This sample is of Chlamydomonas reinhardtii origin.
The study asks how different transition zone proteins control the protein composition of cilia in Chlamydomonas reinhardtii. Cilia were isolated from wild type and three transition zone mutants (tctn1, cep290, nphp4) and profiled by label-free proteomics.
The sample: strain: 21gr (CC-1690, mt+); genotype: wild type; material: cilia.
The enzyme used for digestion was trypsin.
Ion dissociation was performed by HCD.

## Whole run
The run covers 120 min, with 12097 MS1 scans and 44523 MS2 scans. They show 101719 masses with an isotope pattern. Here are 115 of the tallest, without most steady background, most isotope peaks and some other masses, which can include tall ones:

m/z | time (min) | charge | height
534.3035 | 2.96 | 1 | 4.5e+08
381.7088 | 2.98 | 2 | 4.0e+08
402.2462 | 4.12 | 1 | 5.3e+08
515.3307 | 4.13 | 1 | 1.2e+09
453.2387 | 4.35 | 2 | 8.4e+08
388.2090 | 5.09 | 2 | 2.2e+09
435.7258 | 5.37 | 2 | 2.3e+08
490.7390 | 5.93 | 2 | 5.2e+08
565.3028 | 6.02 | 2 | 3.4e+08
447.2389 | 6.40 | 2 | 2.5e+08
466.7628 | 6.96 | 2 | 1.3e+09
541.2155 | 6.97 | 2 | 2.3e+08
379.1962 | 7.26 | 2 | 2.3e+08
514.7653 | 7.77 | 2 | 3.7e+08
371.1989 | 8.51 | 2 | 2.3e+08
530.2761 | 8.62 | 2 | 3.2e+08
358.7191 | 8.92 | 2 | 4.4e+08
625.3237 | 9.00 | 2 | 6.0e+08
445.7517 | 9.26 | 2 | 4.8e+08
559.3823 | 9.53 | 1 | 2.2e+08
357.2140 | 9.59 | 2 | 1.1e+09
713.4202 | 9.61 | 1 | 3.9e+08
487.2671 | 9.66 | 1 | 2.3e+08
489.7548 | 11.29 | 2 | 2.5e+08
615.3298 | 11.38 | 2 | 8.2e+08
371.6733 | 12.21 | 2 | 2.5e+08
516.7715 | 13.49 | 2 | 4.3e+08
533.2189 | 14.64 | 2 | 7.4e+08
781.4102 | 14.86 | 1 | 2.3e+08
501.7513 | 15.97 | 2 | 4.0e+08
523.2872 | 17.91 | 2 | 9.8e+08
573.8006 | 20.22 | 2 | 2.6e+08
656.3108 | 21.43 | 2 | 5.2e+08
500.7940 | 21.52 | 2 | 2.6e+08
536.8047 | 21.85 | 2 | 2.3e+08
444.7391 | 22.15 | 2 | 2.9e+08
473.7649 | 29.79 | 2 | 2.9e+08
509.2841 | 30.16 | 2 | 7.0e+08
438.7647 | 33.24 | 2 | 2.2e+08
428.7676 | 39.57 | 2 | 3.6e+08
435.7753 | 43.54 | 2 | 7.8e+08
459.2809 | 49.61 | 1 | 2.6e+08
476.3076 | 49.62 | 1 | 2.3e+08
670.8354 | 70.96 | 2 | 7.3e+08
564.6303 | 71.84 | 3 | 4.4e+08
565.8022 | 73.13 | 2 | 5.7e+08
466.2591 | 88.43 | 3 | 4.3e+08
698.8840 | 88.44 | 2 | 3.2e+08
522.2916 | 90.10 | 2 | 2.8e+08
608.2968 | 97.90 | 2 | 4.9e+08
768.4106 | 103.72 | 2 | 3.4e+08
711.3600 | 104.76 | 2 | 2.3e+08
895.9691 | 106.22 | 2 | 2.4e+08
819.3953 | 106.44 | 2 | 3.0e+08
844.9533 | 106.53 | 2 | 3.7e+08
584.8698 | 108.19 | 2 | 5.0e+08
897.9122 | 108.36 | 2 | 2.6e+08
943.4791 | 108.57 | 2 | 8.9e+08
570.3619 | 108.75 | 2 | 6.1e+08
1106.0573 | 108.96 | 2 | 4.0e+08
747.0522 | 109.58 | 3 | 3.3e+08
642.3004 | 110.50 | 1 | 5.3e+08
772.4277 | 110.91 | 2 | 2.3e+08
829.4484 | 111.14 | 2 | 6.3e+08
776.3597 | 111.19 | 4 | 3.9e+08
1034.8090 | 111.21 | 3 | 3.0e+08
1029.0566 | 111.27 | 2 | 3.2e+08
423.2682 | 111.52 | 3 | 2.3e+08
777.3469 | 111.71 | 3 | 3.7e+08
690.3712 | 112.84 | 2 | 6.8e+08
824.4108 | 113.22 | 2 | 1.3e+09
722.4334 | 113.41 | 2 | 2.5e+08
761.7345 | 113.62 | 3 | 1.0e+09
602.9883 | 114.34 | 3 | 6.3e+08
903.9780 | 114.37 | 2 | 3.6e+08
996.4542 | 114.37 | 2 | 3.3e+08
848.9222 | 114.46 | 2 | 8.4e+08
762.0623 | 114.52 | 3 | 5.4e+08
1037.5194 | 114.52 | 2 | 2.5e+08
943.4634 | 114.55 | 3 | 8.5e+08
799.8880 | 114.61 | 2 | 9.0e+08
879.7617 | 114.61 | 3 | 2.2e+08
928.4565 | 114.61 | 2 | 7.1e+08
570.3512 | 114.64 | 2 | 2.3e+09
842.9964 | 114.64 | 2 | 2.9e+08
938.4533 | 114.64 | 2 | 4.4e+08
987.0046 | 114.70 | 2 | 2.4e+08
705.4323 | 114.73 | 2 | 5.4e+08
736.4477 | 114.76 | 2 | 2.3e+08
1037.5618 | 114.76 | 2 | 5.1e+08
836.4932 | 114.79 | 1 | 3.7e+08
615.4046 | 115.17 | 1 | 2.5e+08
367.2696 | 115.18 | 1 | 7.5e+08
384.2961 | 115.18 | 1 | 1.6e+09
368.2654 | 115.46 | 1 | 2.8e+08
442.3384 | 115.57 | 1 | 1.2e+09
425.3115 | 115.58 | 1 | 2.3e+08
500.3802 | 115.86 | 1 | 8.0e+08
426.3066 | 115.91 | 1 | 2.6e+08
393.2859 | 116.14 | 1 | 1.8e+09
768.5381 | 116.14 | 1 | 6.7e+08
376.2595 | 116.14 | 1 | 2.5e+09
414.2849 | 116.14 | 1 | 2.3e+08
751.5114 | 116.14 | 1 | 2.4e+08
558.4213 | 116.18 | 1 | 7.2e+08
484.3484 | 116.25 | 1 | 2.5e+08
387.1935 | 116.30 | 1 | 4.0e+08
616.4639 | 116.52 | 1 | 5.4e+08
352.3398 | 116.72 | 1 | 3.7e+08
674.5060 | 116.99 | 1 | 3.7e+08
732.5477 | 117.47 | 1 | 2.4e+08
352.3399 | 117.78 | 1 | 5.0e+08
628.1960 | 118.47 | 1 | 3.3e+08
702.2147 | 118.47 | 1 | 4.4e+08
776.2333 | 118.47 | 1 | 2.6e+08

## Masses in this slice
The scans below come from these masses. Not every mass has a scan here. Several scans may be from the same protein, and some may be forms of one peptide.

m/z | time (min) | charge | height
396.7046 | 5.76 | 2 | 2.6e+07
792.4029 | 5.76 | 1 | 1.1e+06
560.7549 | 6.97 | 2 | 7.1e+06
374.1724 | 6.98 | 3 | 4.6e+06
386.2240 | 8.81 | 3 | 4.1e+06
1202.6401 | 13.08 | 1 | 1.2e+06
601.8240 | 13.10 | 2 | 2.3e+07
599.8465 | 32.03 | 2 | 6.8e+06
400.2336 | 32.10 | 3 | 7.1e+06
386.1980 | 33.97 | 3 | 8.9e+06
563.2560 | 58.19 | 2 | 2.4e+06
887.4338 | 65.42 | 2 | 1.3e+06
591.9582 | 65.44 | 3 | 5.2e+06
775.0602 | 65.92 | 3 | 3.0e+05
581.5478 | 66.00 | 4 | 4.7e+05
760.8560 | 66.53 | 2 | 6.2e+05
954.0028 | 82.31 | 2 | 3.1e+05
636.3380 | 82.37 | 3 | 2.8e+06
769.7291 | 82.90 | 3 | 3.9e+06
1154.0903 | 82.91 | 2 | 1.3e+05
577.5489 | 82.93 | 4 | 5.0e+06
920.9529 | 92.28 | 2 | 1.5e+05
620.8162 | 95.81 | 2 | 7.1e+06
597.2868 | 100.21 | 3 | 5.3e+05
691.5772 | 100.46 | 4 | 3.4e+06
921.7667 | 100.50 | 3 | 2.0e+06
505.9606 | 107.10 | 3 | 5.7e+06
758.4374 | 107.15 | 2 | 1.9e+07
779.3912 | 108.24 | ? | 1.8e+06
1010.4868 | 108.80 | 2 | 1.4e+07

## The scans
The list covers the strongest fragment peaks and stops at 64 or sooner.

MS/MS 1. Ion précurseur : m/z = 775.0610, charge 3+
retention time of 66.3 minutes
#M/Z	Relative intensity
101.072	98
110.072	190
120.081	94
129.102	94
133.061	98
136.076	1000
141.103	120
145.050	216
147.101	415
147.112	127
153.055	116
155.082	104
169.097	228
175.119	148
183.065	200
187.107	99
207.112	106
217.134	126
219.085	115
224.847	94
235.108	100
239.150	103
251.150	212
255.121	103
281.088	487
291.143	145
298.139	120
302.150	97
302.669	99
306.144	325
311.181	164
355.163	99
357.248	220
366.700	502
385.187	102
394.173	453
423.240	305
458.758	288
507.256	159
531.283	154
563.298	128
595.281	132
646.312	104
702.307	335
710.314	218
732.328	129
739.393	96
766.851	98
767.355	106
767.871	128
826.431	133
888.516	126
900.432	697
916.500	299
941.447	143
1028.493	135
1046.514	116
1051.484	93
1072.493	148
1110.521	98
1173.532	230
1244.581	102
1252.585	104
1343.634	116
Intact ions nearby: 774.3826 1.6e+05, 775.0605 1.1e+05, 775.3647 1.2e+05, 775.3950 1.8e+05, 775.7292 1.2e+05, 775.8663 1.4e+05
Matches:
#1 VRPNHQLAPAEGPFVDATTM(ox)R (prob. 90%)
Assigned peaks:
| m/z | ion |
|---|---|
| 101.072 | Q immonium |
| 110.072 | H immonium |
| 120.081 | b2-NH3^2 |
| 175.119 | y1 |
| 239.150 | b2-NH3 |
| 298.139 | PAE internal |
| 302.150 | GPF internal |
| 302.669 | b5^2 |
| 355.163 | PAEG internal |
| 366.700 | b6^2 |
| 423.240 | b7^2 |
| 458.758 | b8^2 |
| 595.281 | y5 |
| 646.312 | y6-CH4SO |
| 710.314 | y6 |
| 888.516 | a8 |
| 916.500 | b8 |
| 1110.521 | y10 |
Probably co-isolated: AAYATMDSTYNTLK [z=2] - y1 147.112, b3 306.144, y6 739.393, y7 826.431, y9 1072.493, y11 1244.581

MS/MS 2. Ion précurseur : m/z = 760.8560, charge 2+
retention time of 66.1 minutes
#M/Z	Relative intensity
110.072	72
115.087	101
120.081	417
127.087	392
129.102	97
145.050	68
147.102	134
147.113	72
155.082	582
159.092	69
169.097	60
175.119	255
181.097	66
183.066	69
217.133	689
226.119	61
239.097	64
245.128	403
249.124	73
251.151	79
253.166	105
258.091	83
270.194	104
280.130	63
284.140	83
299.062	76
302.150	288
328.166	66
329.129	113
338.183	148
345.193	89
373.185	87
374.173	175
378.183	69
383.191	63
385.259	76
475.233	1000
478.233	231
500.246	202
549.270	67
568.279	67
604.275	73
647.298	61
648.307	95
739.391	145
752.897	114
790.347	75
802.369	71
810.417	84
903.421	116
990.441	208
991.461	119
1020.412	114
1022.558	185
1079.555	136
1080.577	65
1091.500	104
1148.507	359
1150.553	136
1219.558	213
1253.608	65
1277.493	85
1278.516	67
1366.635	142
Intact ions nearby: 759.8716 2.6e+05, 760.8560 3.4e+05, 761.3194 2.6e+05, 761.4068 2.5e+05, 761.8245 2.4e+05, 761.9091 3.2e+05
Matches:
#1 GPFAGTSTYATEYR (prob. 99%)
Assigned peaks:
| m/z | ion |
|---|---|
| 120.081 | F immonium |
| 127.087 | a2 |
| 155.082 | b2 |
| 175.119 | y1 |
| 284.140 | b3-H2O |
| 302.150 | b3 |
| 338.183 | y2 |
| 345.193 | a4 |
| 373.185 | b4 |
| 568.279 | y4 |
| 802.369 | y6 |
| 903.421 | y7 |
| 990.441 | y8 |
| 1091.500 | y9 |
| 1148.507 | y10 |
| 1219.558 | y11 |
| 1366.635 | y12 |

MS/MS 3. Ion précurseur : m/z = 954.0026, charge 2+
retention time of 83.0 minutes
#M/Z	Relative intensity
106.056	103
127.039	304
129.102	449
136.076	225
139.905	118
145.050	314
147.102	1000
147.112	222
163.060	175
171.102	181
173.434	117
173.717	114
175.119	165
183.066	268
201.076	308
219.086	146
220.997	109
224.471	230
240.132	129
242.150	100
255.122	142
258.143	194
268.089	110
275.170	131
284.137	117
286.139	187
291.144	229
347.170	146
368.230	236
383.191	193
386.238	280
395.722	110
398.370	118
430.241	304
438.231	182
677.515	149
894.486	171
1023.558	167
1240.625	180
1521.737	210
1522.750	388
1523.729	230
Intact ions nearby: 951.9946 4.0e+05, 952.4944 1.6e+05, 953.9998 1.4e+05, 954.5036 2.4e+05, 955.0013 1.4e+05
Matches:
#1 KKEPWTDGALLTEYQK (prob. 90%)
Assigned peaks:
| m/z | ion |
|---|---|
| 129.102 | y1-H2O |
| 136.076 | Y immonium |
| 147.112 | y1 |
| 242.150 | GAL internal |
| 258.143 | y2-NH3 |
| 275.170 | y2 |
| 368.230 | b3-H2O |
| 386.238 | b3 |
| 438.231 | y3 |
| 894.486 | y7 |
| 1521.737 | y13 |

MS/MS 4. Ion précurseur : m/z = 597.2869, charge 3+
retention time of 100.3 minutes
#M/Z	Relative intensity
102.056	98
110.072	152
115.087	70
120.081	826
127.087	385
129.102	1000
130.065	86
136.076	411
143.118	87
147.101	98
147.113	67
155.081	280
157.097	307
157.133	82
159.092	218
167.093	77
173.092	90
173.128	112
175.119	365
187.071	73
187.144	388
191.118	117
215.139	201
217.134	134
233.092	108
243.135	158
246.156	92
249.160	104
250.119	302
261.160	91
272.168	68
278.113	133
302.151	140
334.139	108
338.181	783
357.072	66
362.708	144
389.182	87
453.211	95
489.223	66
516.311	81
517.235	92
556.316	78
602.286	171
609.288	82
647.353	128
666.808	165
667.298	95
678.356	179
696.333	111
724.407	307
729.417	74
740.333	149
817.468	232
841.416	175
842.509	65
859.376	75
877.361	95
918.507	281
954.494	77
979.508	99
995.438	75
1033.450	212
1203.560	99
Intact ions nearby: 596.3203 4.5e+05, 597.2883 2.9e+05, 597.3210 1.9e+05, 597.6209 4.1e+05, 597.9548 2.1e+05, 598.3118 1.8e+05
Matches:
#1 GVGPFEGLSSYKDDYR (prob. 99%)
Assigned peaks:
| m/z | ion |
|---|---|
| 102.056 | E immonium |
| 120.081 | F immonium |
| 127.087 | GP-CO internal |
| 129.102 | a2 |
| 136.076 | Y immonium |
| 155.081 | GP internal |
| 157.097 | b2 |
| 175.119 | y1 |
| 187.071 | EG internal |
| 302.151 | GPF internal |
| 334.139 | FEG internal |
| 338.181 | y2 |
| 453.211 | y3 |
| 517.235 | y8^2 |
| 602.286 | y10^2 |
| 666.808 | y11^2 |
| 696.333 | y5 |
| 740.333 | y12^2 |
| 1033.450 | y8 |
| 1203.560 | y10 |

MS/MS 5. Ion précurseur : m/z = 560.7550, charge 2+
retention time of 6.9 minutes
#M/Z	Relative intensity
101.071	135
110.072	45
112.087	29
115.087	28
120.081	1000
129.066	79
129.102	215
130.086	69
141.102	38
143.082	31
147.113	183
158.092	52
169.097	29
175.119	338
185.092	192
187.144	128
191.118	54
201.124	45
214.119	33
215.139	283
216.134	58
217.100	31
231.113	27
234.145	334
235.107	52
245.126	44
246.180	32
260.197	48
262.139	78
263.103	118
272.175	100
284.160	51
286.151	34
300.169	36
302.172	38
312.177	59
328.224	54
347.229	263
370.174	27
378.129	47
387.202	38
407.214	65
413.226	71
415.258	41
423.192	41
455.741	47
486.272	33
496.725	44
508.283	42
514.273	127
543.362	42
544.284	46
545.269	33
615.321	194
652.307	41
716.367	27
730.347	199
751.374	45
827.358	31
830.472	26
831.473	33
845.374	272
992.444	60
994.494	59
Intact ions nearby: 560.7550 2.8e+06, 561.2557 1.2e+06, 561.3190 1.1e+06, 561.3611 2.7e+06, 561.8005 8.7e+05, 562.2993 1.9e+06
Matches:
#1 GAFDDTTTHR (prob. 99%)
Assigned peaks:
| m/z | ion |
|---|---|
| 101.071 | a2 |
| 110.072 | H immonium |
| 112.087 | R-NH3 immonium |
| 120.081 | F immonium |
| 129.066 | b2 |
| 158.092 | y1-NH3 |
| 175.119 | y1 |
| 235.107 | FD-CO internal |
| 263.103 | FD internal |
| 312.177 | y2 |
| 378.129 | FDD internal |
| 413.226 | y3 |
| 423.192 | y7^2 |
| 496.725 | y8^2 |
| 514.273 | y4 |
| 615.321 | y5 |
| 730.347 | y6 |
| 827.358 | y7-H2O |
| 845.374 | y7 |
| 992.444 | y8 |

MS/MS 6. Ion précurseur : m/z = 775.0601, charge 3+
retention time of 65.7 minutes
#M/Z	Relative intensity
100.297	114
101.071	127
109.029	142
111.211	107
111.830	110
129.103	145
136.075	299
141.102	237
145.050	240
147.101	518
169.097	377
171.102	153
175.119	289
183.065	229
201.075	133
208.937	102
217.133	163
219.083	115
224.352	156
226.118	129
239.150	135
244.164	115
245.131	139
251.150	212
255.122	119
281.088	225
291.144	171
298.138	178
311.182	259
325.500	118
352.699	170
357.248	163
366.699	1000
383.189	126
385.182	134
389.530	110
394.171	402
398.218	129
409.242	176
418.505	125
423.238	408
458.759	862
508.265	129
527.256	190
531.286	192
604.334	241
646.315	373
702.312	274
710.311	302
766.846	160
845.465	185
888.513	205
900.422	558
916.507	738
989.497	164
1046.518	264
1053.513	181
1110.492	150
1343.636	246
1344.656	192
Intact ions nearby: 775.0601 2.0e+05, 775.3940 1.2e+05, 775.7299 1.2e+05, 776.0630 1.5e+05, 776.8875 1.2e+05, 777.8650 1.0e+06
The same precursor as scan 1. Shared peaks include scan 1's b6^2, b7^2, b8, b8^2, y1 and y6.
Matches:
#1 VRPNHQLAPAEGPFVDATTM(ox)R (prob. 90%)
Assigned peaks:
| m/z | ion |
|---|---|
| 101.071 | Q immonium |
| 175.119 | y1 |
| 239.150 | b2-NH3 |
| 298.138 | PAE internal |
| 366.699 | b6^2 |
| 423.238 | b7^2 |
| 458.759 | b8^2 |
| 527.256 | y9^2 |
| 531.286 | y5-CH4SO |
| 604.334 | b5 |
| 646.315 | y6-CH4SO |
| 710.311 | y6 |
| 845.465 | b7 |
| 888.513 | a8 |
| 916.507 | b8 |
| 1053.513 | y9 |

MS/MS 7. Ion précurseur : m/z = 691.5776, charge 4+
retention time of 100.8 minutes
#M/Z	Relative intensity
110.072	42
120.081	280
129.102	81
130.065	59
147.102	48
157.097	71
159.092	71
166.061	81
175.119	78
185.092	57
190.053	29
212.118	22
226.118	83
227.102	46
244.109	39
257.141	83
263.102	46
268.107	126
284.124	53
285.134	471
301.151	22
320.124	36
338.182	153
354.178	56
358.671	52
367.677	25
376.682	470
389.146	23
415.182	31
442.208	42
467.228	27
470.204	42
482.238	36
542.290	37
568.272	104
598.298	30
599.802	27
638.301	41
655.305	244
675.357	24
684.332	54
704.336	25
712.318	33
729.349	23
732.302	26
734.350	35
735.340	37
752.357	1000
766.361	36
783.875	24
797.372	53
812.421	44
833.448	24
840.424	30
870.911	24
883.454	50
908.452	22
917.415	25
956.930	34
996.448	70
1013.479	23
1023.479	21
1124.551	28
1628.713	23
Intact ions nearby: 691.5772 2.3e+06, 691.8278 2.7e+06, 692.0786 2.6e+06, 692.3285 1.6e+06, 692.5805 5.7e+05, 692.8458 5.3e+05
Matches:
#1 FHPQQQTEKPEGWFDGVPSTEYR (prob. 99%)
Assigned peaks:
| m/z | ion |
|---|---|
| 110.072 | H immonium |
| 120.081 | F immonium |
| 129.102 | GV-CO internal |
| 157.097 | GV internal |
| 159.092 | W immonium |
| 175.119 | y1 |
| 185.092 | PS internal |
| 226.118 | PQ internal |
| 227.102 | PE internal |
| 244.109 | GW internal |
| 257.141 | a2 |
| 263.102 | FD internal |
| 284.124 | PEG internal |
| 285.134 | b2 |
| 320.124 | FDG internal |
| 338.182 | y2 |
| 354.178 | PQQ internal |
| 367.677 | y6-H2O^2 |
| 376.682 | y6^2 |
| 415.182 | PSTE internal |
| 467.228 | y3 |
| 470.204 | PEGW internal |
| 482.238 | PQQQ internal |
| 568.272 | y4 |
| 638.301 | b5 |
| 655.305 | y5 |
| 704.336 | b12^2 |
| 732.302 | PEGWFD internal |
| 734.350 | y6-H2O |
| 752.357 | y6 |
| 766.361 | b6 |
| 797.372 | b13^2 |
| 870.911 | b14^2 |
| 908.452 | y8 |
| 956.930 | b16^2 |
| 996.448 | b8 |
| 1023.479 | y9 |
| 1124.551 | b9 |

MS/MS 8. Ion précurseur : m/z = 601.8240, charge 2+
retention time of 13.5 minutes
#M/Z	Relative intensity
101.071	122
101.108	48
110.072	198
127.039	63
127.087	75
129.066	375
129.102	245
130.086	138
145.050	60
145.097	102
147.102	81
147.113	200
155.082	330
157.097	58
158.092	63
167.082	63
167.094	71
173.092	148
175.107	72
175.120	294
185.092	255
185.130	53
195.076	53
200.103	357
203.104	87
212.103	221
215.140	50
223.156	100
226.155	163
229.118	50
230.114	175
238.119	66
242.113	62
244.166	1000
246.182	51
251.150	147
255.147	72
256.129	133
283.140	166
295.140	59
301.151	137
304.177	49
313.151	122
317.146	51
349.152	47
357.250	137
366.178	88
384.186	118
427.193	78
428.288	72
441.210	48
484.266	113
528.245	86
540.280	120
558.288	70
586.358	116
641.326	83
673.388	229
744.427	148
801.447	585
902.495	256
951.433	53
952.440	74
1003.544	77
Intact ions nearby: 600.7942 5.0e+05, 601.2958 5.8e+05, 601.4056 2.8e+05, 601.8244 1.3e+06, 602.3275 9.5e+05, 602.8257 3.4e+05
Matches:
#1 AGATTGASGTALPK (prob. 99%)
Assigned peaks:
| m/z | ion |
|---|---|
| 101.071 | a2 |
| 101.108 | K immonium |
| 129.066 | b2 |
| 129.102 | y1-H2O |
| 130.086 | y1-NH3 |
| 145.097 | AT-CO internal |
| 147.113 | y1 |
| 155.082 | AT-H2O internal |
| 173.092 | AT internal |
| 175.107 | TT-CO internal |
| 185.092 | TT-H2O internal |
| 185.130 | AL internal |
| 200.103 | b3 |
| 203.104 | TT internal |
| 212.103 | GAT-H2O internal |
| 226.155 | y2-H2O |
| 230.114 | GAT internal |
| 244.166 | y2 |
| 283.140 | b4-H2O |
| 301.151 | b4 |
| 317.146 | TGAS internal |
| 357.250 | y3 |
| 384.186 | b5-H2O |
| 428.288 | y4 |
| 441.210 | b6-H2O |
| 586.358 | y6 |
| 673.388 | y7 |
| 744.427 | y8 |
| 801.447 | y9 |
| 902.495 | y10 |
| 1003.544 | y11 |

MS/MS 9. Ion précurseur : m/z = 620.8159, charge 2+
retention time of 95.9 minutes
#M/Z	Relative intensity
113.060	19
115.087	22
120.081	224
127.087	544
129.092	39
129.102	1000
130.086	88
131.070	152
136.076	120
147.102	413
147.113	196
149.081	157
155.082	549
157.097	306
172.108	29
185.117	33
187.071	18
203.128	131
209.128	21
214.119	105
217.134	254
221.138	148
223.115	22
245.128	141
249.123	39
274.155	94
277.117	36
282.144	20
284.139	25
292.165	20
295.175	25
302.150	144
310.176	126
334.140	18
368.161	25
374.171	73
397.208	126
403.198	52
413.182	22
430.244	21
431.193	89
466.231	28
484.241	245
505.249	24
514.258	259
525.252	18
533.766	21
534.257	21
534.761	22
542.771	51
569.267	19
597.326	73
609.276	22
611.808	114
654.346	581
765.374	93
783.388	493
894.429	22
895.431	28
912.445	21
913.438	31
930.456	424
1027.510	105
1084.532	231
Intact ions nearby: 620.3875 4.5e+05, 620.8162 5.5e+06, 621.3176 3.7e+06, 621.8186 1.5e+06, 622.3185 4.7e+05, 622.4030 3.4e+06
Against scan 4, the neutral mass is about 549.22 Da lighter. Recurring here: scan 4's b2. Shifted by that mass: that scan's y5 to 147.113 (y1 here), y8 to 484.241 (y4 here), y10 to 654.346 (y6 here).
Matches:
#1 GVGPFEGLSSYK (prob. 99%)
Assigned peaks:
| m/z | ion |
|---|---|
| 120.081 | F immonium |
| 127.087 | GP-CO internal |
| 129.102 | a2 |
| 130.086 | y1-NH3 |
| 136.076 | Y immonium |
| 147.113 | y1 |
| 155.082 | GP internal |
| 157.097 | b2 |
| 187.071 | EG internal |
| 214.119 | b3 |
| 217.134 | PF-CO internal |
| 245.128 | PF internal |
| 249.123 | FE-CO internal |
| 277.117 | FE internal |
| 292.165 | y2-H2O |
| 302.150 | GPF internal |
| 310.176 | y2 |
| 334.140 | FEG internal |
| 374.171 | PFE internal |
| 397.208 | y3 |
| 431.193 | GPFE internal |
| 466.231 | y4-H2O |
| 484.241 | y4 |
| 505.249 | y9-H2O^2 |
| 514.258 | y9^2 |
| 533.766 | y10-H2O^2 |
| 534.257 | y10-NH3^2 |
| 534.761 | y10-NH3^2 iso1 |
| 542.771 | y10^2 |
| 569.267 | b6-H2O |
| 597.326 | y5 |
| 611.808 | parent-H2O^2 |
| 654.346 | y6 |
| 765.374 | y7-H2O |
| 783.388 | y7 |
| 912.445 | y8-H2O |
| 913.438 | b10-H2O |
| 930.456 | y8 |
| 1027.510 | y9 |
| 1084.532 | y10 |

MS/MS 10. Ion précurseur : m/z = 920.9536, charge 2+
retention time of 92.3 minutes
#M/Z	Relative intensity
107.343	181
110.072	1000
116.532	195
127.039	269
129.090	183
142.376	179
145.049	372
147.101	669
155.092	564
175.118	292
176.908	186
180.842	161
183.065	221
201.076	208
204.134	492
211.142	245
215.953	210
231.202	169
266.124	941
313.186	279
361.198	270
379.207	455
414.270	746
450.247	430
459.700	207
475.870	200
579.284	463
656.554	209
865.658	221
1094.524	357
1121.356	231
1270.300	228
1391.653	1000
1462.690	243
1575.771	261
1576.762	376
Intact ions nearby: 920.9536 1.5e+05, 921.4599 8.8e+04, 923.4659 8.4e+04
Matches:
#1 HQLAPAEGPFVDATTMR (prob. 90%)
Assigned peaks:
| m/z | ion |
|---|---|
| 110.072 | H immonium |
| 175.118 | y1 |
| 266.124 | b2 |
| 313.186 | QLA internal |
| 361.198 | b3-H2O |
| 379.207 | b3 |
| 450.247 | b4 |
| 579.284 | y5 |
| 1094.524 | y10 |
| 1391.653 | y13 |
| 1462.690 | y14 |
| 1575.771 | y15 |
| 1576.762 | y15 iso1 |

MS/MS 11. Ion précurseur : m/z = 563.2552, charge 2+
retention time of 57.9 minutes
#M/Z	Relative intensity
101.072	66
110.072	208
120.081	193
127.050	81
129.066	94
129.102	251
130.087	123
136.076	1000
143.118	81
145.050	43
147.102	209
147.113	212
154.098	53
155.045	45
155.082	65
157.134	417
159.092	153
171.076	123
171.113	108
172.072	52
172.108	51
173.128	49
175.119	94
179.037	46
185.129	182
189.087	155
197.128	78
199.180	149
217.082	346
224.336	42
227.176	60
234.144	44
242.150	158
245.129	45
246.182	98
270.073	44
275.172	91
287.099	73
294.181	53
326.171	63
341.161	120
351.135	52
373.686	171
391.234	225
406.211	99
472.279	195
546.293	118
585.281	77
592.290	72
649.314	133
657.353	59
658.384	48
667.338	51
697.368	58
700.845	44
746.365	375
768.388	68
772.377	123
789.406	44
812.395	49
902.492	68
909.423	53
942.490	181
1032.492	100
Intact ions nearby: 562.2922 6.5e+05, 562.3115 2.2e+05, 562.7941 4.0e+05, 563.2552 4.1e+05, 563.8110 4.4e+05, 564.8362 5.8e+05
Matches:
#1 TDYPGWMGAK (prob. 99%)
Assigned peaks:
| m/z | ion |
|---|---|
| 129.102 | y1-H2O |
| 130.087 | y1-NH3 |
| 136.076 | Y immonium |
| 147.113 | y1 |
| 159.092 | W immonium |
| 189.087 | a2 |
| 217.082 | b2 |
| 275.172 | y3 |
| 341.161 | PGW internal |
| 373.686 | y7^2 |
| 406.211 | y4 |
| 592.290 | y5 |
| 649.314 | y6 |
| 746.365 | y7 |
| 909.423 | y8 |

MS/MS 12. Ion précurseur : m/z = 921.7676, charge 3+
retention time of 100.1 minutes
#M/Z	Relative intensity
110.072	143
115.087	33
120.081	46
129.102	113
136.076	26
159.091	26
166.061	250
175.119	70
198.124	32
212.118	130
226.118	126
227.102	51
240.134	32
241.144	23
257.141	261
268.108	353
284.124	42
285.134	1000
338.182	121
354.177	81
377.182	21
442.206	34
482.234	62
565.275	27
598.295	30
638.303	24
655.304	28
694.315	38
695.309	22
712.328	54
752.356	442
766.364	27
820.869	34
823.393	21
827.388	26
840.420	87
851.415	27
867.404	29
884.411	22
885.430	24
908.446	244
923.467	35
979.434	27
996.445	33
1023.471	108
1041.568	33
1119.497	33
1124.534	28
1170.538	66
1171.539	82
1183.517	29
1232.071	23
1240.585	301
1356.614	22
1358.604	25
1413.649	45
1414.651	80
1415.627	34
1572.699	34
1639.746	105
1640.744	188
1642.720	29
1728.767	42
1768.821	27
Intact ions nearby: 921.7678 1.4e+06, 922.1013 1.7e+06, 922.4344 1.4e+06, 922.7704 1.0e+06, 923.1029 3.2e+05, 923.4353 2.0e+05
The same neutral mass as scan 7, in a different charge state. Shared peaks include scan 7's b8, b9, y1, y2, y5, y6, y8 and y9.
Matches:
#1 FHPQQQTEKPEGWFDGVPSTEYR (prob. 99%)
Assigned peaks:
| m/z | ion |
|---|---|
| 110.072 | H immonium |
| 120.081 | F immonium |
| 136.076 | Y immonium |
| 159.091 | W immonium |
| 175.119 | y1 |
| 198.124 | PQ-CO internal |
| 226.118 | PQ internal |
| 227.102 | PE internal |
| 257.141 | a2 |
| 284.124 | PEG internal |
| 285.134 | b2 |
| 338.182 | y2 |
| 354.177 | PQQ internal |
| 482.234 | PQQQ internal |
| 638.303 | b5 |
| 655.304 | y5 |
| 712.328 | PQQQTE internal |
| 752.356 | y6 |
| 766.364 | b6 |
| 851.415 | y7 |
| 867.404 | b7 |
| 884.411 | y15^2 |
| 908.446 | y8 |
| 979.434 | b8-NH3 |
| 996.445 | b8 |
| 1023.471 | y9 |
| 1124.534 | b9 |
| 1170.538 | y10 |
| 1171.539 | y10 iso1 |
| 1356.614 | y11 |
| 1413.649 | y12 |
| 1639.746 | y14 |
| 1640.744 | y14 iso1 |

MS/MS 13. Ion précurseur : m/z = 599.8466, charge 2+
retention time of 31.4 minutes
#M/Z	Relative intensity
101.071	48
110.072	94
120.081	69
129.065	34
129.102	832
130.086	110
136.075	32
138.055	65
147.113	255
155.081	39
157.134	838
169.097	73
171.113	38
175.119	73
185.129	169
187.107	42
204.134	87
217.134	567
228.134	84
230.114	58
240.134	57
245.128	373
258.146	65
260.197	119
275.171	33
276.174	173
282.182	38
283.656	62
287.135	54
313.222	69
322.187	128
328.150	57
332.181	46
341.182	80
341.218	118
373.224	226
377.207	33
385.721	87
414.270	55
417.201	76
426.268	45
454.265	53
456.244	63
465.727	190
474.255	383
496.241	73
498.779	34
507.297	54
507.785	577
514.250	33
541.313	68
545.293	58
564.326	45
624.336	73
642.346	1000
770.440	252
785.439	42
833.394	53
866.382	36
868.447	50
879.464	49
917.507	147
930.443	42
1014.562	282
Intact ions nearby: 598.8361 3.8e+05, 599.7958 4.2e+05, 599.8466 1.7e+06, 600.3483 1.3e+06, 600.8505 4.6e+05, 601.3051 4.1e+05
Matches:
#1 ALPFKPAPTEK (prob. 99%)
Assigned peaks:
| m/z | ion |
|---|---|
| 120.081 | F immonium |
| 129.102 | y1-H2O |
| 130.086 | y1-NH3 |
| 147.113 | y1 |
| 157.134 | a2 |
| 169.097 | PA internal |
| 185.129 | b2 |
| 217.134 | PF-CO internal |
| 245.128 | PF internal |
| 258.146 | y2-H2O |
| 282.182 | b3 |
| 328.150 | PTE internal |
| 373.224 | PFK internal |
| 377.207 | y3 |
| 385.721 | y7^2 |
| 456.244 | y4-H2O |
| 474.255 | y4 |
| 496.241 | PAPTE internal |
| 498.779 | y9-H2O^2 |
| 507.785 | y9^2 |
| 541.313 | PFKPA internal |
| 545.293 | y5 |
| 564.326 | y10^2 |
| 624.336 | y6-H2O |
| 642.346 | y6 |
| 770.440 | y7 |
| 917.507 | y8 |
| 1014.562 | y9 |

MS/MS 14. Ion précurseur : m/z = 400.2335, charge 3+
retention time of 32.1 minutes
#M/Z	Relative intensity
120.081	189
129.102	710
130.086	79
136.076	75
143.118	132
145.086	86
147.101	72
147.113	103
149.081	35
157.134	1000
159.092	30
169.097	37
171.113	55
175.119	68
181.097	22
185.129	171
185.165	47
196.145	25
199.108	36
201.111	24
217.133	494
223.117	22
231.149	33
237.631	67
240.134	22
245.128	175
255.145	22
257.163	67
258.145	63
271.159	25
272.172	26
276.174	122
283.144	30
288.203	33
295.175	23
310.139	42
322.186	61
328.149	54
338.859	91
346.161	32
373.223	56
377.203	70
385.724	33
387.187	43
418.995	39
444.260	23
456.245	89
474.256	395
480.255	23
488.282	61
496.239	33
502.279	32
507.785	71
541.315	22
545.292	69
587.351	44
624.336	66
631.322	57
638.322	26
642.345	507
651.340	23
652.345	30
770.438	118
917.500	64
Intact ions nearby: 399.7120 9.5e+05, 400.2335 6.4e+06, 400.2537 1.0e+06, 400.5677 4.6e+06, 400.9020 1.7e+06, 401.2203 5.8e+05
Same neutral mass as scan 13, in a different charge state. Shared peaks include that scan's y3, y4, y5, y6, y7, y7^2, y8 and y9^2.
Matches:
#1 ALPFKPAPTEK (prob. 99%)
Assigned peaks:
| m/z | ion |
|---|---|
| 120.081 | F immonium |
| 129.102 | y1-H2O |
| 130.086 | y1-NH3 |
| 147.113 | y1 |
| 157.134 | a2 |
| 169.097 | PA internal |
| 171.113 | PT-CO internal |
| 181.097 | PT-H2O internal |
| 185.129 | b2 |
| 199.108 | PT internal |
| 217.133 | PF-CO internal |
| 237.631 | y4^2 |
| 245.128 | PF internal |
| 258.145 | y2-H2O |
| 310.139 | PTE-H2O internal |
| 328.149 | PTE internal |
| 338.859 | y9^3 |
| 373.223 | PFK internal |
| 377.203 | y3 |
| 385.724 | y7^2 |
| 444.260 | FKPA internal |
| 456.245 | y4-H2O |
| 474.256 | y4 |
| 496.239 | PAPTE internal |
| 507.785 | y9^2 |
| 541.315 | PFKPA internal |
| 545.292 | y5 |
| 624.336 | y6-H2O |
| 642.345 | y6 |
| 770.438 | y7 |
| 917.500 | y8 |

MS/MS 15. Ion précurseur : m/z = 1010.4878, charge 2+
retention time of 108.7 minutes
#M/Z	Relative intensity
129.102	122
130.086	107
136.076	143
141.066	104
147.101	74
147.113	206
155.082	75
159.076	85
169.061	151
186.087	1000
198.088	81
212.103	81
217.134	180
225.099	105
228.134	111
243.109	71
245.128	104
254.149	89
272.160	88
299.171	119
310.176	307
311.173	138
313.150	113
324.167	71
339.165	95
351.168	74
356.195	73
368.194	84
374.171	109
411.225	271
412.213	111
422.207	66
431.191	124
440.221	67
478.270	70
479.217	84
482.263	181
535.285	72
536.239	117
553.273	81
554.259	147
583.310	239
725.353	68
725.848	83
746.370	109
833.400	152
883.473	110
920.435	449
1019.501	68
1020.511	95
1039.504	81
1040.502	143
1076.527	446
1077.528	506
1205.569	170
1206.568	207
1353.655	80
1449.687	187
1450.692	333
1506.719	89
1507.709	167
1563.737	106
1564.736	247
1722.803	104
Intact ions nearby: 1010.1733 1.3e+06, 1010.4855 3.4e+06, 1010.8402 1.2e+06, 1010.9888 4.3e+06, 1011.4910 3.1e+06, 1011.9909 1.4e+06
Matches:
#1 ANLGTGGPFEGVSSYTATYK (prob. 99%)
Assigned peaks:
| m/z | ion |
|---|---|
| 129.102 | y1-H2O |
| 130.086 | y1-NH3 |
| 136.076 | Y immonium |
| 141.066 | GT-H2O internal |
| 147.113 | y1 |
| 155.082 | GP internal |
| 159.076 | GT internal |
| 169.061 | b2-NH3 |
| 186.087 | b2 |
| 212.103 | GGP internal |
| 217.134 | PF-CO internal |
| 228.134 | NL internal |
| 245.128 | PF internal |
| 254.149 | LGT-H2O internal |
| 272.160 | LGT internal |
| 299.171 | b3 |
| 310.176 | y2 |
| 313.150 | TGGP internal |
| 339.165 | b4-NH3 |
| 356.195 | b4 |
| 374.171 | PFE internal |
| 411.225 | y3 |
| 431.191 | GPFE internal |
| 440.221 | b5-NH3 |
| 482.263 | y4 |
| 553.273 | b7-H2O |
| 554.259 | b7-NH3 |
| 583.310 | y5 |
| 725.353 | y13^2 |
| 725.848 | y13^2 iso1 |
| 746.370 | y6 |
| 833.400 | y7 |
| 920.435 | y8 |
| 1019.501 | y9 |
| 1076.527 | y10 |
| 1077.528 | y10 iso1 |
| 1205.569 | y11 |
| 1206.568 | y11 iso1 |
| 1449.687 | y13 |
| 1506.719 | y14 |
| 1563.737 | y15 |

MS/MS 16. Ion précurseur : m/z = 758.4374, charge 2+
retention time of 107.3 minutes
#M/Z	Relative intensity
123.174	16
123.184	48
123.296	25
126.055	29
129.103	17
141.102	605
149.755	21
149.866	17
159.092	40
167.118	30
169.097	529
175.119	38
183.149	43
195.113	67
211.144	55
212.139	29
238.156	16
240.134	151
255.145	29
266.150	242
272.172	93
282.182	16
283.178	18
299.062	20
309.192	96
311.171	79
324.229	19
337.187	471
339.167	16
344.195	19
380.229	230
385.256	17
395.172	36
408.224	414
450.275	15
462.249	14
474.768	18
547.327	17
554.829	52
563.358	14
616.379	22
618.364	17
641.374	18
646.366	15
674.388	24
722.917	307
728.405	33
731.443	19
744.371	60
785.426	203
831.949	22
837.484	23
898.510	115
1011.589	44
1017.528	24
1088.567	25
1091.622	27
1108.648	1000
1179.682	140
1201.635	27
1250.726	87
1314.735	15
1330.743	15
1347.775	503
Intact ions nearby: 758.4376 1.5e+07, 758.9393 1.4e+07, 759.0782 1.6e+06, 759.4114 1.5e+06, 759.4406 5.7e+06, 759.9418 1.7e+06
Matches:
#1 APPAAPLLGSNAALPR (prob. 99%)
Assigned peaks:
| m/z | ion |
|---|---|
| 141.102 | a2 |
| 167.118 | PP-CO internal |
| 169.097 | b2 |
| 175.119 | y1 |
| 183.149 | PL-CO internal |
| 195.113 | PP internal |
| 211.144 | PL internal |
| 238.156 | a3 |
| 240.134 | PAA internal |
| 255.145 | y2-NH3 |
| 266.150 | b3 |
| 272.172 | y2 |
| 282.182 | APL internal |
| 309.192 | a4 |
| 324.229 | PLL internal |
| 337.187 | b4 |
| 380.229 | a5 |
| 385.256 | y3 |
| 408.224 | b5 |
| 547.327 | PPAAPL internal |
| 554.829 | y11^2 |
| 563.358 | PAAPLL internal |
| 618.364 | b7 |
| 641.374 | y6 |
| 674.388 | y14^2 |
| 722.917 | y15^2 |
| 728.405 | y7 |
| 731.443 | b8 |
| 785.426 | y8 |
| 898.510 | y9 |
| 1011.589 | y10 |
| 1091.622 | y11-NH3 |
| 1108.648 | y11 |
| 1179.682 | y12 |
| 1250.726 | y13 |
| 1330.743 | y14-NH3 |
| 1347.775 | y14 |

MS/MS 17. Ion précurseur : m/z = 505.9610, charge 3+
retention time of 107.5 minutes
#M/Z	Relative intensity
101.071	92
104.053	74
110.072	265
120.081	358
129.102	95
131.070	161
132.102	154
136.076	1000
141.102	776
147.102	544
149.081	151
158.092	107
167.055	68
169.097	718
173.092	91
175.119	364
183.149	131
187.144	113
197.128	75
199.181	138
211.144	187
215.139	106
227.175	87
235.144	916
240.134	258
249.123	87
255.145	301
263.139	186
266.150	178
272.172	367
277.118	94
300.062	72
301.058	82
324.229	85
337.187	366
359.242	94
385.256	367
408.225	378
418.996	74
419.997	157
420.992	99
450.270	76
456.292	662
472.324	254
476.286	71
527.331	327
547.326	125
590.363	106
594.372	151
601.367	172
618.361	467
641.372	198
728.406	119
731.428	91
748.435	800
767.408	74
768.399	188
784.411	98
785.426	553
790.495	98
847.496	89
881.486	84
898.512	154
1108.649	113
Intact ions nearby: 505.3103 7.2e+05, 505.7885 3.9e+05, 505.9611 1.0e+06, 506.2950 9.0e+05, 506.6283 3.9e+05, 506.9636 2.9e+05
The same neutral mass as scan 16, in a different charge state and at about the same time. Shared peaks include that scan's y1, y2, y3, y6, y7, y8, y9 and y11.
Matches:
#1 APPAAPLLGSNAALPR (prob. 99%)
Assigned peaks:
| m/z | ion |
|---|---|
| 141.102 | a2 |
| 158.092 | y1-NH3 |
| 169.097 | b2 |
| 175.119 | y1 |
| 183.149 | PL-CO internal |
| 199.181 | LL-CO internal |
| 211.144 | PL internal |
| 227.175 | LL internal |
| 240.134 | PAA internal |
| 255.145 | y2-NH3 |
| 266.150 | b3 |
| 272.172 | y2 |
| 324.229 | PLL internal |
| 337.187 | b4 |
| 385.256 | y3 |
| 408.225 | b5 |
| 450.270 | PAAPL internal |
| 456.292 | y4 |
| 527.331 | y5 |
| 547.326 | PPAAPL internal |
| 590.363 | a7 |
| 618.361 | b7 |
| 641.372 | y6 |
| 728.406 | y7 |
| 768.399 | y8-NH3 |
| 785.426 | y8 |
| 881.486 | y9-NH3 |
| 898.512 | y9 |
| 1108.649 | y11 |

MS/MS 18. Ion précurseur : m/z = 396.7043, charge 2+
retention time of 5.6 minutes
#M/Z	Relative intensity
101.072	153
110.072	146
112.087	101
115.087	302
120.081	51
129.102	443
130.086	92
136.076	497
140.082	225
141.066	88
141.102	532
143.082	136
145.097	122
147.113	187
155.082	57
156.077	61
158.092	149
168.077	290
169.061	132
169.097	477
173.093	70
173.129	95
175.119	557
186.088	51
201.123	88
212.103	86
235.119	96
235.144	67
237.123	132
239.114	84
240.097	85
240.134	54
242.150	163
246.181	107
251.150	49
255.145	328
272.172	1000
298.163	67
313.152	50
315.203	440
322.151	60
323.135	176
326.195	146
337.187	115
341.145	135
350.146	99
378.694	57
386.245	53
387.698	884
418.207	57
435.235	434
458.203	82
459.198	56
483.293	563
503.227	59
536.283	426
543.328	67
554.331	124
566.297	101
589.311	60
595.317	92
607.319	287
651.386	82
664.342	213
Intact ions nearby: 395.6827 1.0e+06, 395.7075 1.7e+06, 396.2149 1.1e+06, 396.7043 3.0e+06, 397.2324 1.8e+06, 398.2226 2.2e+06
Matches:
#1 QGATYPR (prob. 99%)
Assigned peaks:
| m/z | ion |
|---|---|
| 101.072 | a1 |
| 112.087 | R-NH3 immonium |
| 136.076 | Y immonium |
| 145.097 | AT-CO internal |
| 155.082 | AT-H2O internal |
| 158.092 | a2 |
| 168.077 | b2-H2O |
| 169.061 | b2-NH3 |
| 173.093 | AT internal |
| 175.119 | y1 |
| 186.088 | b2 |
| 239.114 | b3-H2O |
| 240.097 | b3-NH3 |
| 255.145 | y2-NH3 |
| 272.172 | y2 |
| 341.145 | b4-NH3 |
| 387.698 | parent-H2O^2 |
| 418.207 | y3-NH3 |
| 435.235 | y3 |
| 503.227 | b5-H2O |
| 536.283 | y4 |
| 589.311 | y5-H2O |
| 607.319 | y5 |
| 664.342 | y6 |

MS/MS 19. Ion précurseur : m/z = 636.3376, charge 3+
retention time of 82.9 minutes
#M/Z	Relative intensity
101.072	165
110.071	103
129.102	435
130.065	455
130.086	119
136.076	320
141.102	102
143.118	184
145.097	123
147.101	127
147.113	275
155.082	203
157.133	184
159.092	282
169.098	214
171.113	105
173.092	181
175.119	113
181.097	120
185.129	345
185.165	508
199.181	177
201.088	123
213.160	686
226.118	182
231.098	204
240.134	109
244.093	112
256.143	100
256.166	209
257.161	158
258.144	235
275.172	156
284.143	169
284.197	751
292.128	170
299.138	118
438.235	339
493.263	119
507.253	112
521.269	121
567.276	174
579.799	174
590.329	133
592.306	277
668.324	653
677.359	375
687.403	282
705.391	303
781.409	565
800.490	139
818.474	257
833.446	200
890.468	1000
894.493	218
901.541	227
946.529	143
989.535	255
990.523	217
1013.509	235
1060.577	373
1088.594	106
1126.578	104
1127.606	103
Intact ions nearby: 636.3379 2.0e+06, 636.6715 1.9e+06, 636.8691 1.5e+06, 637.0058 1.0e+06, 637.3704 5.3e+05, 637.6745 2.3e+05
The same neutral mass as scan 3, in a different charge state and at about the same time. Recurring here: that scan's y1, y2, y3 and y7.
Matches:
#1 KKEPWTDGALLTEYQK (prob. 99%)
Assigned peaks:
| m/z | ion |
|---|---|
| 101.072 | Q immonium |
| 129.102 | b2^2 |
| 130.086 | y1-NH3 |
| 136.076 | Y immonium |
| 147.113 | y1 |
| 159.092 | W immonium |
| 244.093 | DGA internal |
| 257.161 | y2-H2O |
| 258.144 | y2-NH3 |
| 275.172 | y2 |
| 284.143 | y4^2 |
| 438.235 | y3 |
| 507.253 | b9^2 |
| 567.276 | y4 |
| 668.324 | y5 |
| 781.409 | y6 |
| 894.493 | y7 |
| 1013.509 | b9 |
Probably co-isolated: IAAAQLLATTSGR [z=2] - y1 175.119, b2 185.129, b3 256.166, y5 521.269, y6 592.306, y7 705.391, y8 818.474, y9 946.529

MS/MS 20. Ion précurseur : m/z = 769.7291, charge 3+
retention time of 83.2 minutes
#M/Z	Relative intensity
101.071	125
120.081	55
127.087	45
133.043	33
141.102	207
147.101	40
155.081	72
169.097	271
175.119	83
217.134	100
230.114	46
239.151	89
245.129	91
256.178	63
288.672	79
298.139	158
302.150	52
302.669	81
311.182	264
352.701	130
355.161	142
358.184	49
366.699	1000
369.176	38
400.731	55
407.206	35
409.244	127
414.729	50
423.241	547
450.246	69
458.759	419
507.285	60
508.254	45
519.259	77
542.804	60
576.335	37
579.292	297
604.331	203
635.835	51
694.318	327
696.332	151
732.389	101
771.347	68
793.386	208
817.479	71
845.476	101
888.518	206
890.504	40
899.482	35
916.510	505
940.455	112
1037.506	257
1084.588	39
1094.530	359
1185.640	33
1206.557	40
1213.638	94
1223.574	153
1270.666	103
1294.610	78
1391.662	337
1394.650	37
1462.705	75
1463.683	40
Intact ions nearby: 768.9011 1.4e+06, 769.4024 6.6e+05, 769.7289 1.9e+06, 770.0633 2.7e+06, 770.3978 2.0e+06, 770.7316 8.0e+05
Compared with scan 6, this peptide measures about 15.99 Da lighter. Recurring here: that scan's b5, b6^2, b7, b7^2, b8, b8^2 and y1. Moved by the same mass, divided by the ion's charge: scan 6's y6 to 694.318, y9 to 1037.506, y9^2 to 519.259.
Matches:
#1 VRPNHQLAPAEGPFVDATTMR (prob. 99%)
Assigned peaks:
| m/z | ion |
|---|---|
| 101.071 | Q immonium |
| 120.081 | b2-NH3^2 |
| 127.087 | GP-CO internal |
| 141.102 | AP-CO internal |
| 155.081 | GP internal |
| 169.097 | AP internal |
| 175.119 | y1 |
| 217.134 | PF-CO internal |
| 239.151 | b2-NH3 |
| 245.129 | PF internal |
| 256.178 | b2 |
| 298.139 | PAE internal |
| 302.150 | GPF internal |
| 302.669 | b5^2 |
| 355.161 | PAEG internal |
| 358.184 | b6-NH3^2 |
| 366.699 | b6^2 |
| 369.176 | APAE internal |
| 407.206 | y3 |
| 414.729 | b7-NH3^2 |
| 423.241 | b7^2 |
| 450.246 | b4-NH3 |
| 458.759 | b8^2 |
| 507.285 | b9^2 |
| 508.254 | y4 |
| 519.259 | y9^2 |
| 542.804 | b10^2 |
| 576.335 | a5 |
| 579.292 | y5 |
| 604.331 | b5 |
| 635.835 | b12^2 |
| 694.318 | y6 |
| 696.332 | y13^2 |
| 732.389 | b6 |
| 793.386 | y7 |
| 817.479 | a7 |
| 845.476 | b7 |
| 888.518 | a8 |
| 899.482 | b8-NH3 |
| 916.510 | b8 |
| 940.455 | y8 |
| 1037.506 | y9 |
| 1094.530 | y10 |
| 1185.640 | a11 |
| 1213.638 | b11 |
| 1223.574 | y11 |
| 1270.666 | b12 |
| 1294.610 | y12 |
| 1391.662 | y13 |
| 1462.705 | y14 |

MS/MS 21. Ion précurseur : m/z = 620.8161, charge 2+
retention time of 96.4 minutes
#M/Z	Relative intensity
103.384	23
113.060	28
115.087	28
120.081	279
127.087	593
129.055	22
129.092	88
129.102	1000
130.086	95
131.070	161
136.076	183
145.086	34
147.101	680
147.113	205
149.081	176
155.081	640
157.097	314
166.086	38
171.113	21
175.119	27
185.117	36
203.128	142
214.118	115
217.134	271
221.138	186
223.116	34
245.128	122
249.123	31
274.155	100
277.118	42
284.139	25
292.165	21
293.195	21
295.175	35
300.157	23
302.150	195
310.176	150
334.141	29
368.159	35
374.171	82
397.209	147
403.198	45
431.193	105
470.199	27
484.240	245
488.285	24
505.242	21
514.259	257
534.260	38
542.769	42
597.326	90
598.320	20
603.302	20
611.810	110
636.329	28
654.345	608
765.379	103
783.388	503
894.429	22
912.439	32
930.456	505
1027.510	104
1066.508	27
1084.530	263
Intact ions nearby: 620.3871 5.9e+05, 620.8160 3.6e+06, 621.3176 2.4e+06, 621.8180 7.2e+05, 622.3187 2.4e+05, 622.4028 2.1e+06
The same precursor as scan 9. Shared peaks include that scan's y5, y6, y7, y8, y9, y9^2, y10 and y10^2.
Matches:
#1 GVGPFEGLSSYK (prob. 99%)
Assigned peaks:
| m/z | ion |
|---|---|
| 120.081 | F immonium |
| 127.087 | GP-CO internal |
| 129.102 | a2 |
| 130.086 | y1-NH3 |
| 136.076 | Y immonium |
| 147.113 | y1 |
| 155.081 | GP internal |
| 157.097 | b2 |
| 171.113 | GL internal |
| 214.118 | b3 |
| 217.134 | PF-CO internal |
| 245.128 | PF internal |
| 249.123 | FE-CO internal |
| 277.118 | FE internal |
| 292.165 | y2-H2O |
| 300.157 | EGL internal |
| 302.150 | GPF internal |
| 310.176 | y2 |
| 334.141 | FEG internal |
| 374.171 | PFE internal |
| 397.209 | y3 |
| 431.193 | GPFE internal |
| 484.240 | y4 |
| 514.259 | y9^2 |
| 534.260 | y10-NH3^2 |
| 542.769 | y10^2 |
| 597.326 | y5 |
| 611.810 | parent-H2O^2 |
| 636.329 | y6-H2O |
| 654.345 | y6 |
| 765.379 | y7-H2O |
| 783.388 | y7 |
| 912.439 | y8-H2O |
| 930.456 | y8 |
| 1027.510 | y9 |
| 1084.530 | y10 |

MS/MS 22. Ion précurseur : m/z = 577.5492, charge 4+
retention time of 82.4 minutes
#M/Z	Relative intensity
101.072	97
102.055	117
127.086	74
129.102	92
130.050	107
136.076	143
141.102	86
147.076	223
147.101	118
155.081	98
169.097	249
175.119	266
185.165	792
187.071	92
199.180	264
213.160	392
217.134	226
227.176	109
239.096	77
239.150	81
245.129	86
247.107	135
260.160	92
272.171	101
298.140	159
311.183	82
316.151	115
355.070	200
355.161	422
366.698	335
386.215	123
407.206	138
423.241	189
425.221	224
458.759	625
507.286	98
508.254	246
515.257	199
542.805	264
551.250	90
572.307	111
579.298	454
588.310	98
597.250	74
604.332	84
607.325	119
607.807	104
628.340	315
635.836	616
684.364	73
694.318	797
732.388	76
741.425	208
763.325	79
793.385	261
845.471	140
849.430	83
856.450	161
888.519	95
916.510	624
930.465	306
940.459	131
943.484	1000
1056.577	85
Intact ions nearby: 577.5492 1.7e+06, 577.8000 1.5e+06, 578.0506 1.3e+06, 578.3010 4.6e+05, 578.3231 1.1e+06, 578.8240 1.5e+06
Same neutral mass as scan 20, at another charge. Recurring here: that scan's b12^2, y1, y3, y4, y5, y6, y7 and y8.
Matches:
#1 VRPNHQLAPAEGPFVDATTMR (prob. 99%)
Assigned peaks:
| m/z | ion |
|---|---|
| 101.072 | Q immonium |
| 102.055 | E immonium |
| 127.086 | GP-CO internal |
| 141.102 | AP-CO internal |
| 155.081 | GP internal |
| 169.097 | AP internal |
| 175.119 | y1 |
| 187.071 | EG internal |
| 217.134 | PF-CO internal |
| 239.150 | b2-NH3 |
| 245.129 | PF internal |
| 298.140 | PAE internal |
| 355.161 | PAEG internal |
| 366.698 | b6^2 |
| 407.206 | y3 |
| 423.241 | b7^2 |
| 458.759 | b8^2 |
| 507.286 | b9^2 |
| 508.254 | y4 |
| 542.805 | b10^2 |
| 579.298 | y5 |
| 604.332 | b5 |
| 607.325 | b11^2 |
| 635.836 | b12^2 |
| 684.364 | b13^2 |
| 694.318 | y6 |
| 732.388 | b6 |
| 793.385 | y7 |
| 845.471 | b7 |
| 888.519 | a8 |
| 916.510 | b8 |
| 940.459 | y8 |

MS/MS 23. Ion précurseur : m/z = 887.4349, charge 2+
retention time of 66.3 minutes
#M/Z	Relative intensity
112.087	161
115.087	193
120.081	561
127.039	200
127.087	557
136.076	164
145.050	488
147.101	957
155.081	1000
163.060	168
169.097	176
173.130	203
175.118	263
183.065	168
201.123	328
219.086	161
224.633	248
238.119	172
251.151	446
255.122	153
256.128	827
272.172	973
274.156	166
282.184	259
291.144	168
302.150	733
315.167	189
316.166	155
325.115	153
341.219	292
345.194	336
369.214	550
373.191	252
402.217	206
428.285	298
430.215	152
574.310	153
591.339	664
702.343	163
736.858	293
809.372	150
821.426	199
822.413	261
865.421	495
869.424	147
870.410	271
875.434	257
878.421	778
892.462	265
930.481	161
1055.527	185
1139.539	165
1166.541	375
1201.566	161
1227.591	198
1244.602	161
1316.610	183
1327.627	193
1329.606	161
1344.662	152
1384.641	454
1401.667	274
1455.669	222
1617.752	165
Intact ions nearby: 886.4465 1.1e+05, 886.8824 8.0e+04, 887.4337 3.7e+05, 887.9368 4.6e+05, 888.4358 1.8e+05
Against scan 2, the neutral mass is about 253.16 Da heavier. Recurring here: scan 2's b2, b3, b4 and y1. Moved by the same mass: scan 2's y2 to 591.339 (y4 here), y4 to 821.426 (y6 here), y6 to 1055.527 (y8 here), y9 to 1344.662 (y11 here), y10 to 1401.667 (y12 here).
Matches:
#1 GPFAGTSTYATEYRPR (prob. 99%)
Assigned peaks:
| m/z | ion |
|---|---|
| 112.087 | R-NH3 immonium |
| 120.081 | F immonium |
| 127.087 | a2 |
| 136.076 | Y immonium |
| 155.081 | b2 |
| 175.118 | y1 |
| 272.172 | y2 |
| 274.156 | a3 |
| 302.150 | b3 |
| 316.166 | PFA internal |
| 345.194 | a4 |
| 373.191 | b4 |
| 430.215 | b5 |
| 574.310 | y4-NH3 |
| 591.339 | y4 |
| 736.858 | y13^2 |
| 821.426 | y6 |
| 875.434 | y7-NH3 |
| 878.421 | parent-H2O^2 |
| 892.462 | y7 |
| 1055.527 | y8 |
| 1139.539 | y9-NH3 |
| 1327.627 | y11-NH3 |
| 1344.662 | y11 |
| 1384.641 | y12-NH3 |
| 1401.667 | y12 |
| 1455.669 | y13-NH3 |

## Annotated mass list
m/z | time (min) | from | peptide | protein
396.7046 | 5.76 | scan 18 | QGATYPR | Uncharacterized protein (A8J907)
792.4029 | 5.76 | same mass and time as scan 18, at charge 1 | QGATYPR | Uncharacterized protein (A8J907)
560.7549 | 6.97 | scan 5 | GAFDDTTTHR | Uncharacterized protein (A8J907)
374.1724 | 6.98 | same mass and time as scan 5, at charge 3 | GAFDDTTTHR | Uncharacterized protein (A8J907)
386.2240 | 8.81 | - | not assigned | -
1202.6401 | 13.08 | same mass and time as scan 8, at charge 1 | AGATTGASGTALPK | Uncharacterized protein (A8J907)
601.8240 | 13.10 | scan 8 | AGATTGASGTALPK | Uncharacterized protein (A8J907)
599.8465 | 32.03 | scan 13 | ALPFKPAPTEK | Uncharacterized protein (A8J907)
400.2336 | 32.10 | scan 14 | ALPFKPAPTEK | Uncharacterized protein (A8J907)
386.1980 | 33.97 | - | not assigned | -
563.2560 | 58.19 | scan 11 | TDYPGWMGAK | Uncharacterized protein (A8J907)
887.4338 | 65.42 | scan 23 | GPFAGTSTYATEYRPR | Uncharacterized protein (A8J907)
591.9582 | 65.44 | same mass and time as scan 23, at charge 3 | GPFAGTSTYATEYRPR | Uncharacterized protein (A8J907)
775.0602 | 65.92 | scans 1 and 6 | VRPNHQLAPAEGPFVDATTM(ox)R | Uncharacterized protein (A8J907)
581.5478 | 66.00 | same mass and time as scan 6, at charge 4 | VRPNHQLAPAEGPFVDATTM(ox)R | Uncharacterized protein (A8J907)
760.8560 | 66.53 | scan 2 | GPFAGTSTYATEYR | Uncharacterized protein (A8J907)
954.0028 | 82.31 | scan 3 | KKEPWTDGALLTEYQK | Uncharacterized protein (A8J907)
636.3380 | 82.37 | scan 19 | KKEPWTDGALLTEYQK | Uncharacterized protein (A8J907)
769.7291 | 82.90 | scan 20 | VRPNHQLAPAEGPFVDATTMR | Uncharacterized protein (A8J907)
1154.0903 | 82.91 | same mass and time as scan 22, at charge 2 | VRPNHQLAPAEGPFVDATTMR | Uncharacterized protein (A8J907)
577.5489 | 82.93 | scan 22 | VRPNHQLAPAEGPFVDATTMR | Uncharacterized protein (A8J907)
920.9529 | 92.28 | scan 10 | HQLAPAEGPFVDATTMR | Uncharacterized protein (A8J907)
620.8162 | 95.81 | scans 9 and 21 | GVGPFEGLSSYK | Uncharacterized protein (A8J907)
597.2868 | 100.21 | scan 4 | GVGPFEGLSSYKDDYR | Uncharacterized protein (A8J907)
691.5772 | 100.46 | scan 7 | FHPQQQTEKPEGWFDGVPSTEYR | Uncharacterized protein (A8J907)
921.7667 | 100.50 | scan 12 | FHPQQQTEKPEGWFDGVPSTEYR | Uncharacterized protein (A8J907)
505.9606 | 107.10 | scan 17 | APPAAPLLGSNAALPR | Uncharacterized protein (A8J907)
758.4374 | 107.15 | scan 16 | APPAAPLLGSNAALPR | Uncharacterized protein (A8J907)
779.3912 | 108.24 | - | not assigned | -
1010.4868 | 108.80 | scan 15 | ANLGTGGPFEGVSSYTATYK | Uncharacterized protein (A8J907)

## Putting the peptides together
- Scans 1, 2, 3, 4, 5, 6, 7, 8, 9, 10, 11, 12, 13, 14, 15, 16, 17, 18, 19, 20, 21, 22 and 23: 15 peptides of Uncharacterized protein (CHLRE_06g278194v5, A8J907). These scans cover residues 26-41, 53-79, 86-96, 121-151, 166-181, 188-213, 227-249 and 263-292 of its 457 residues.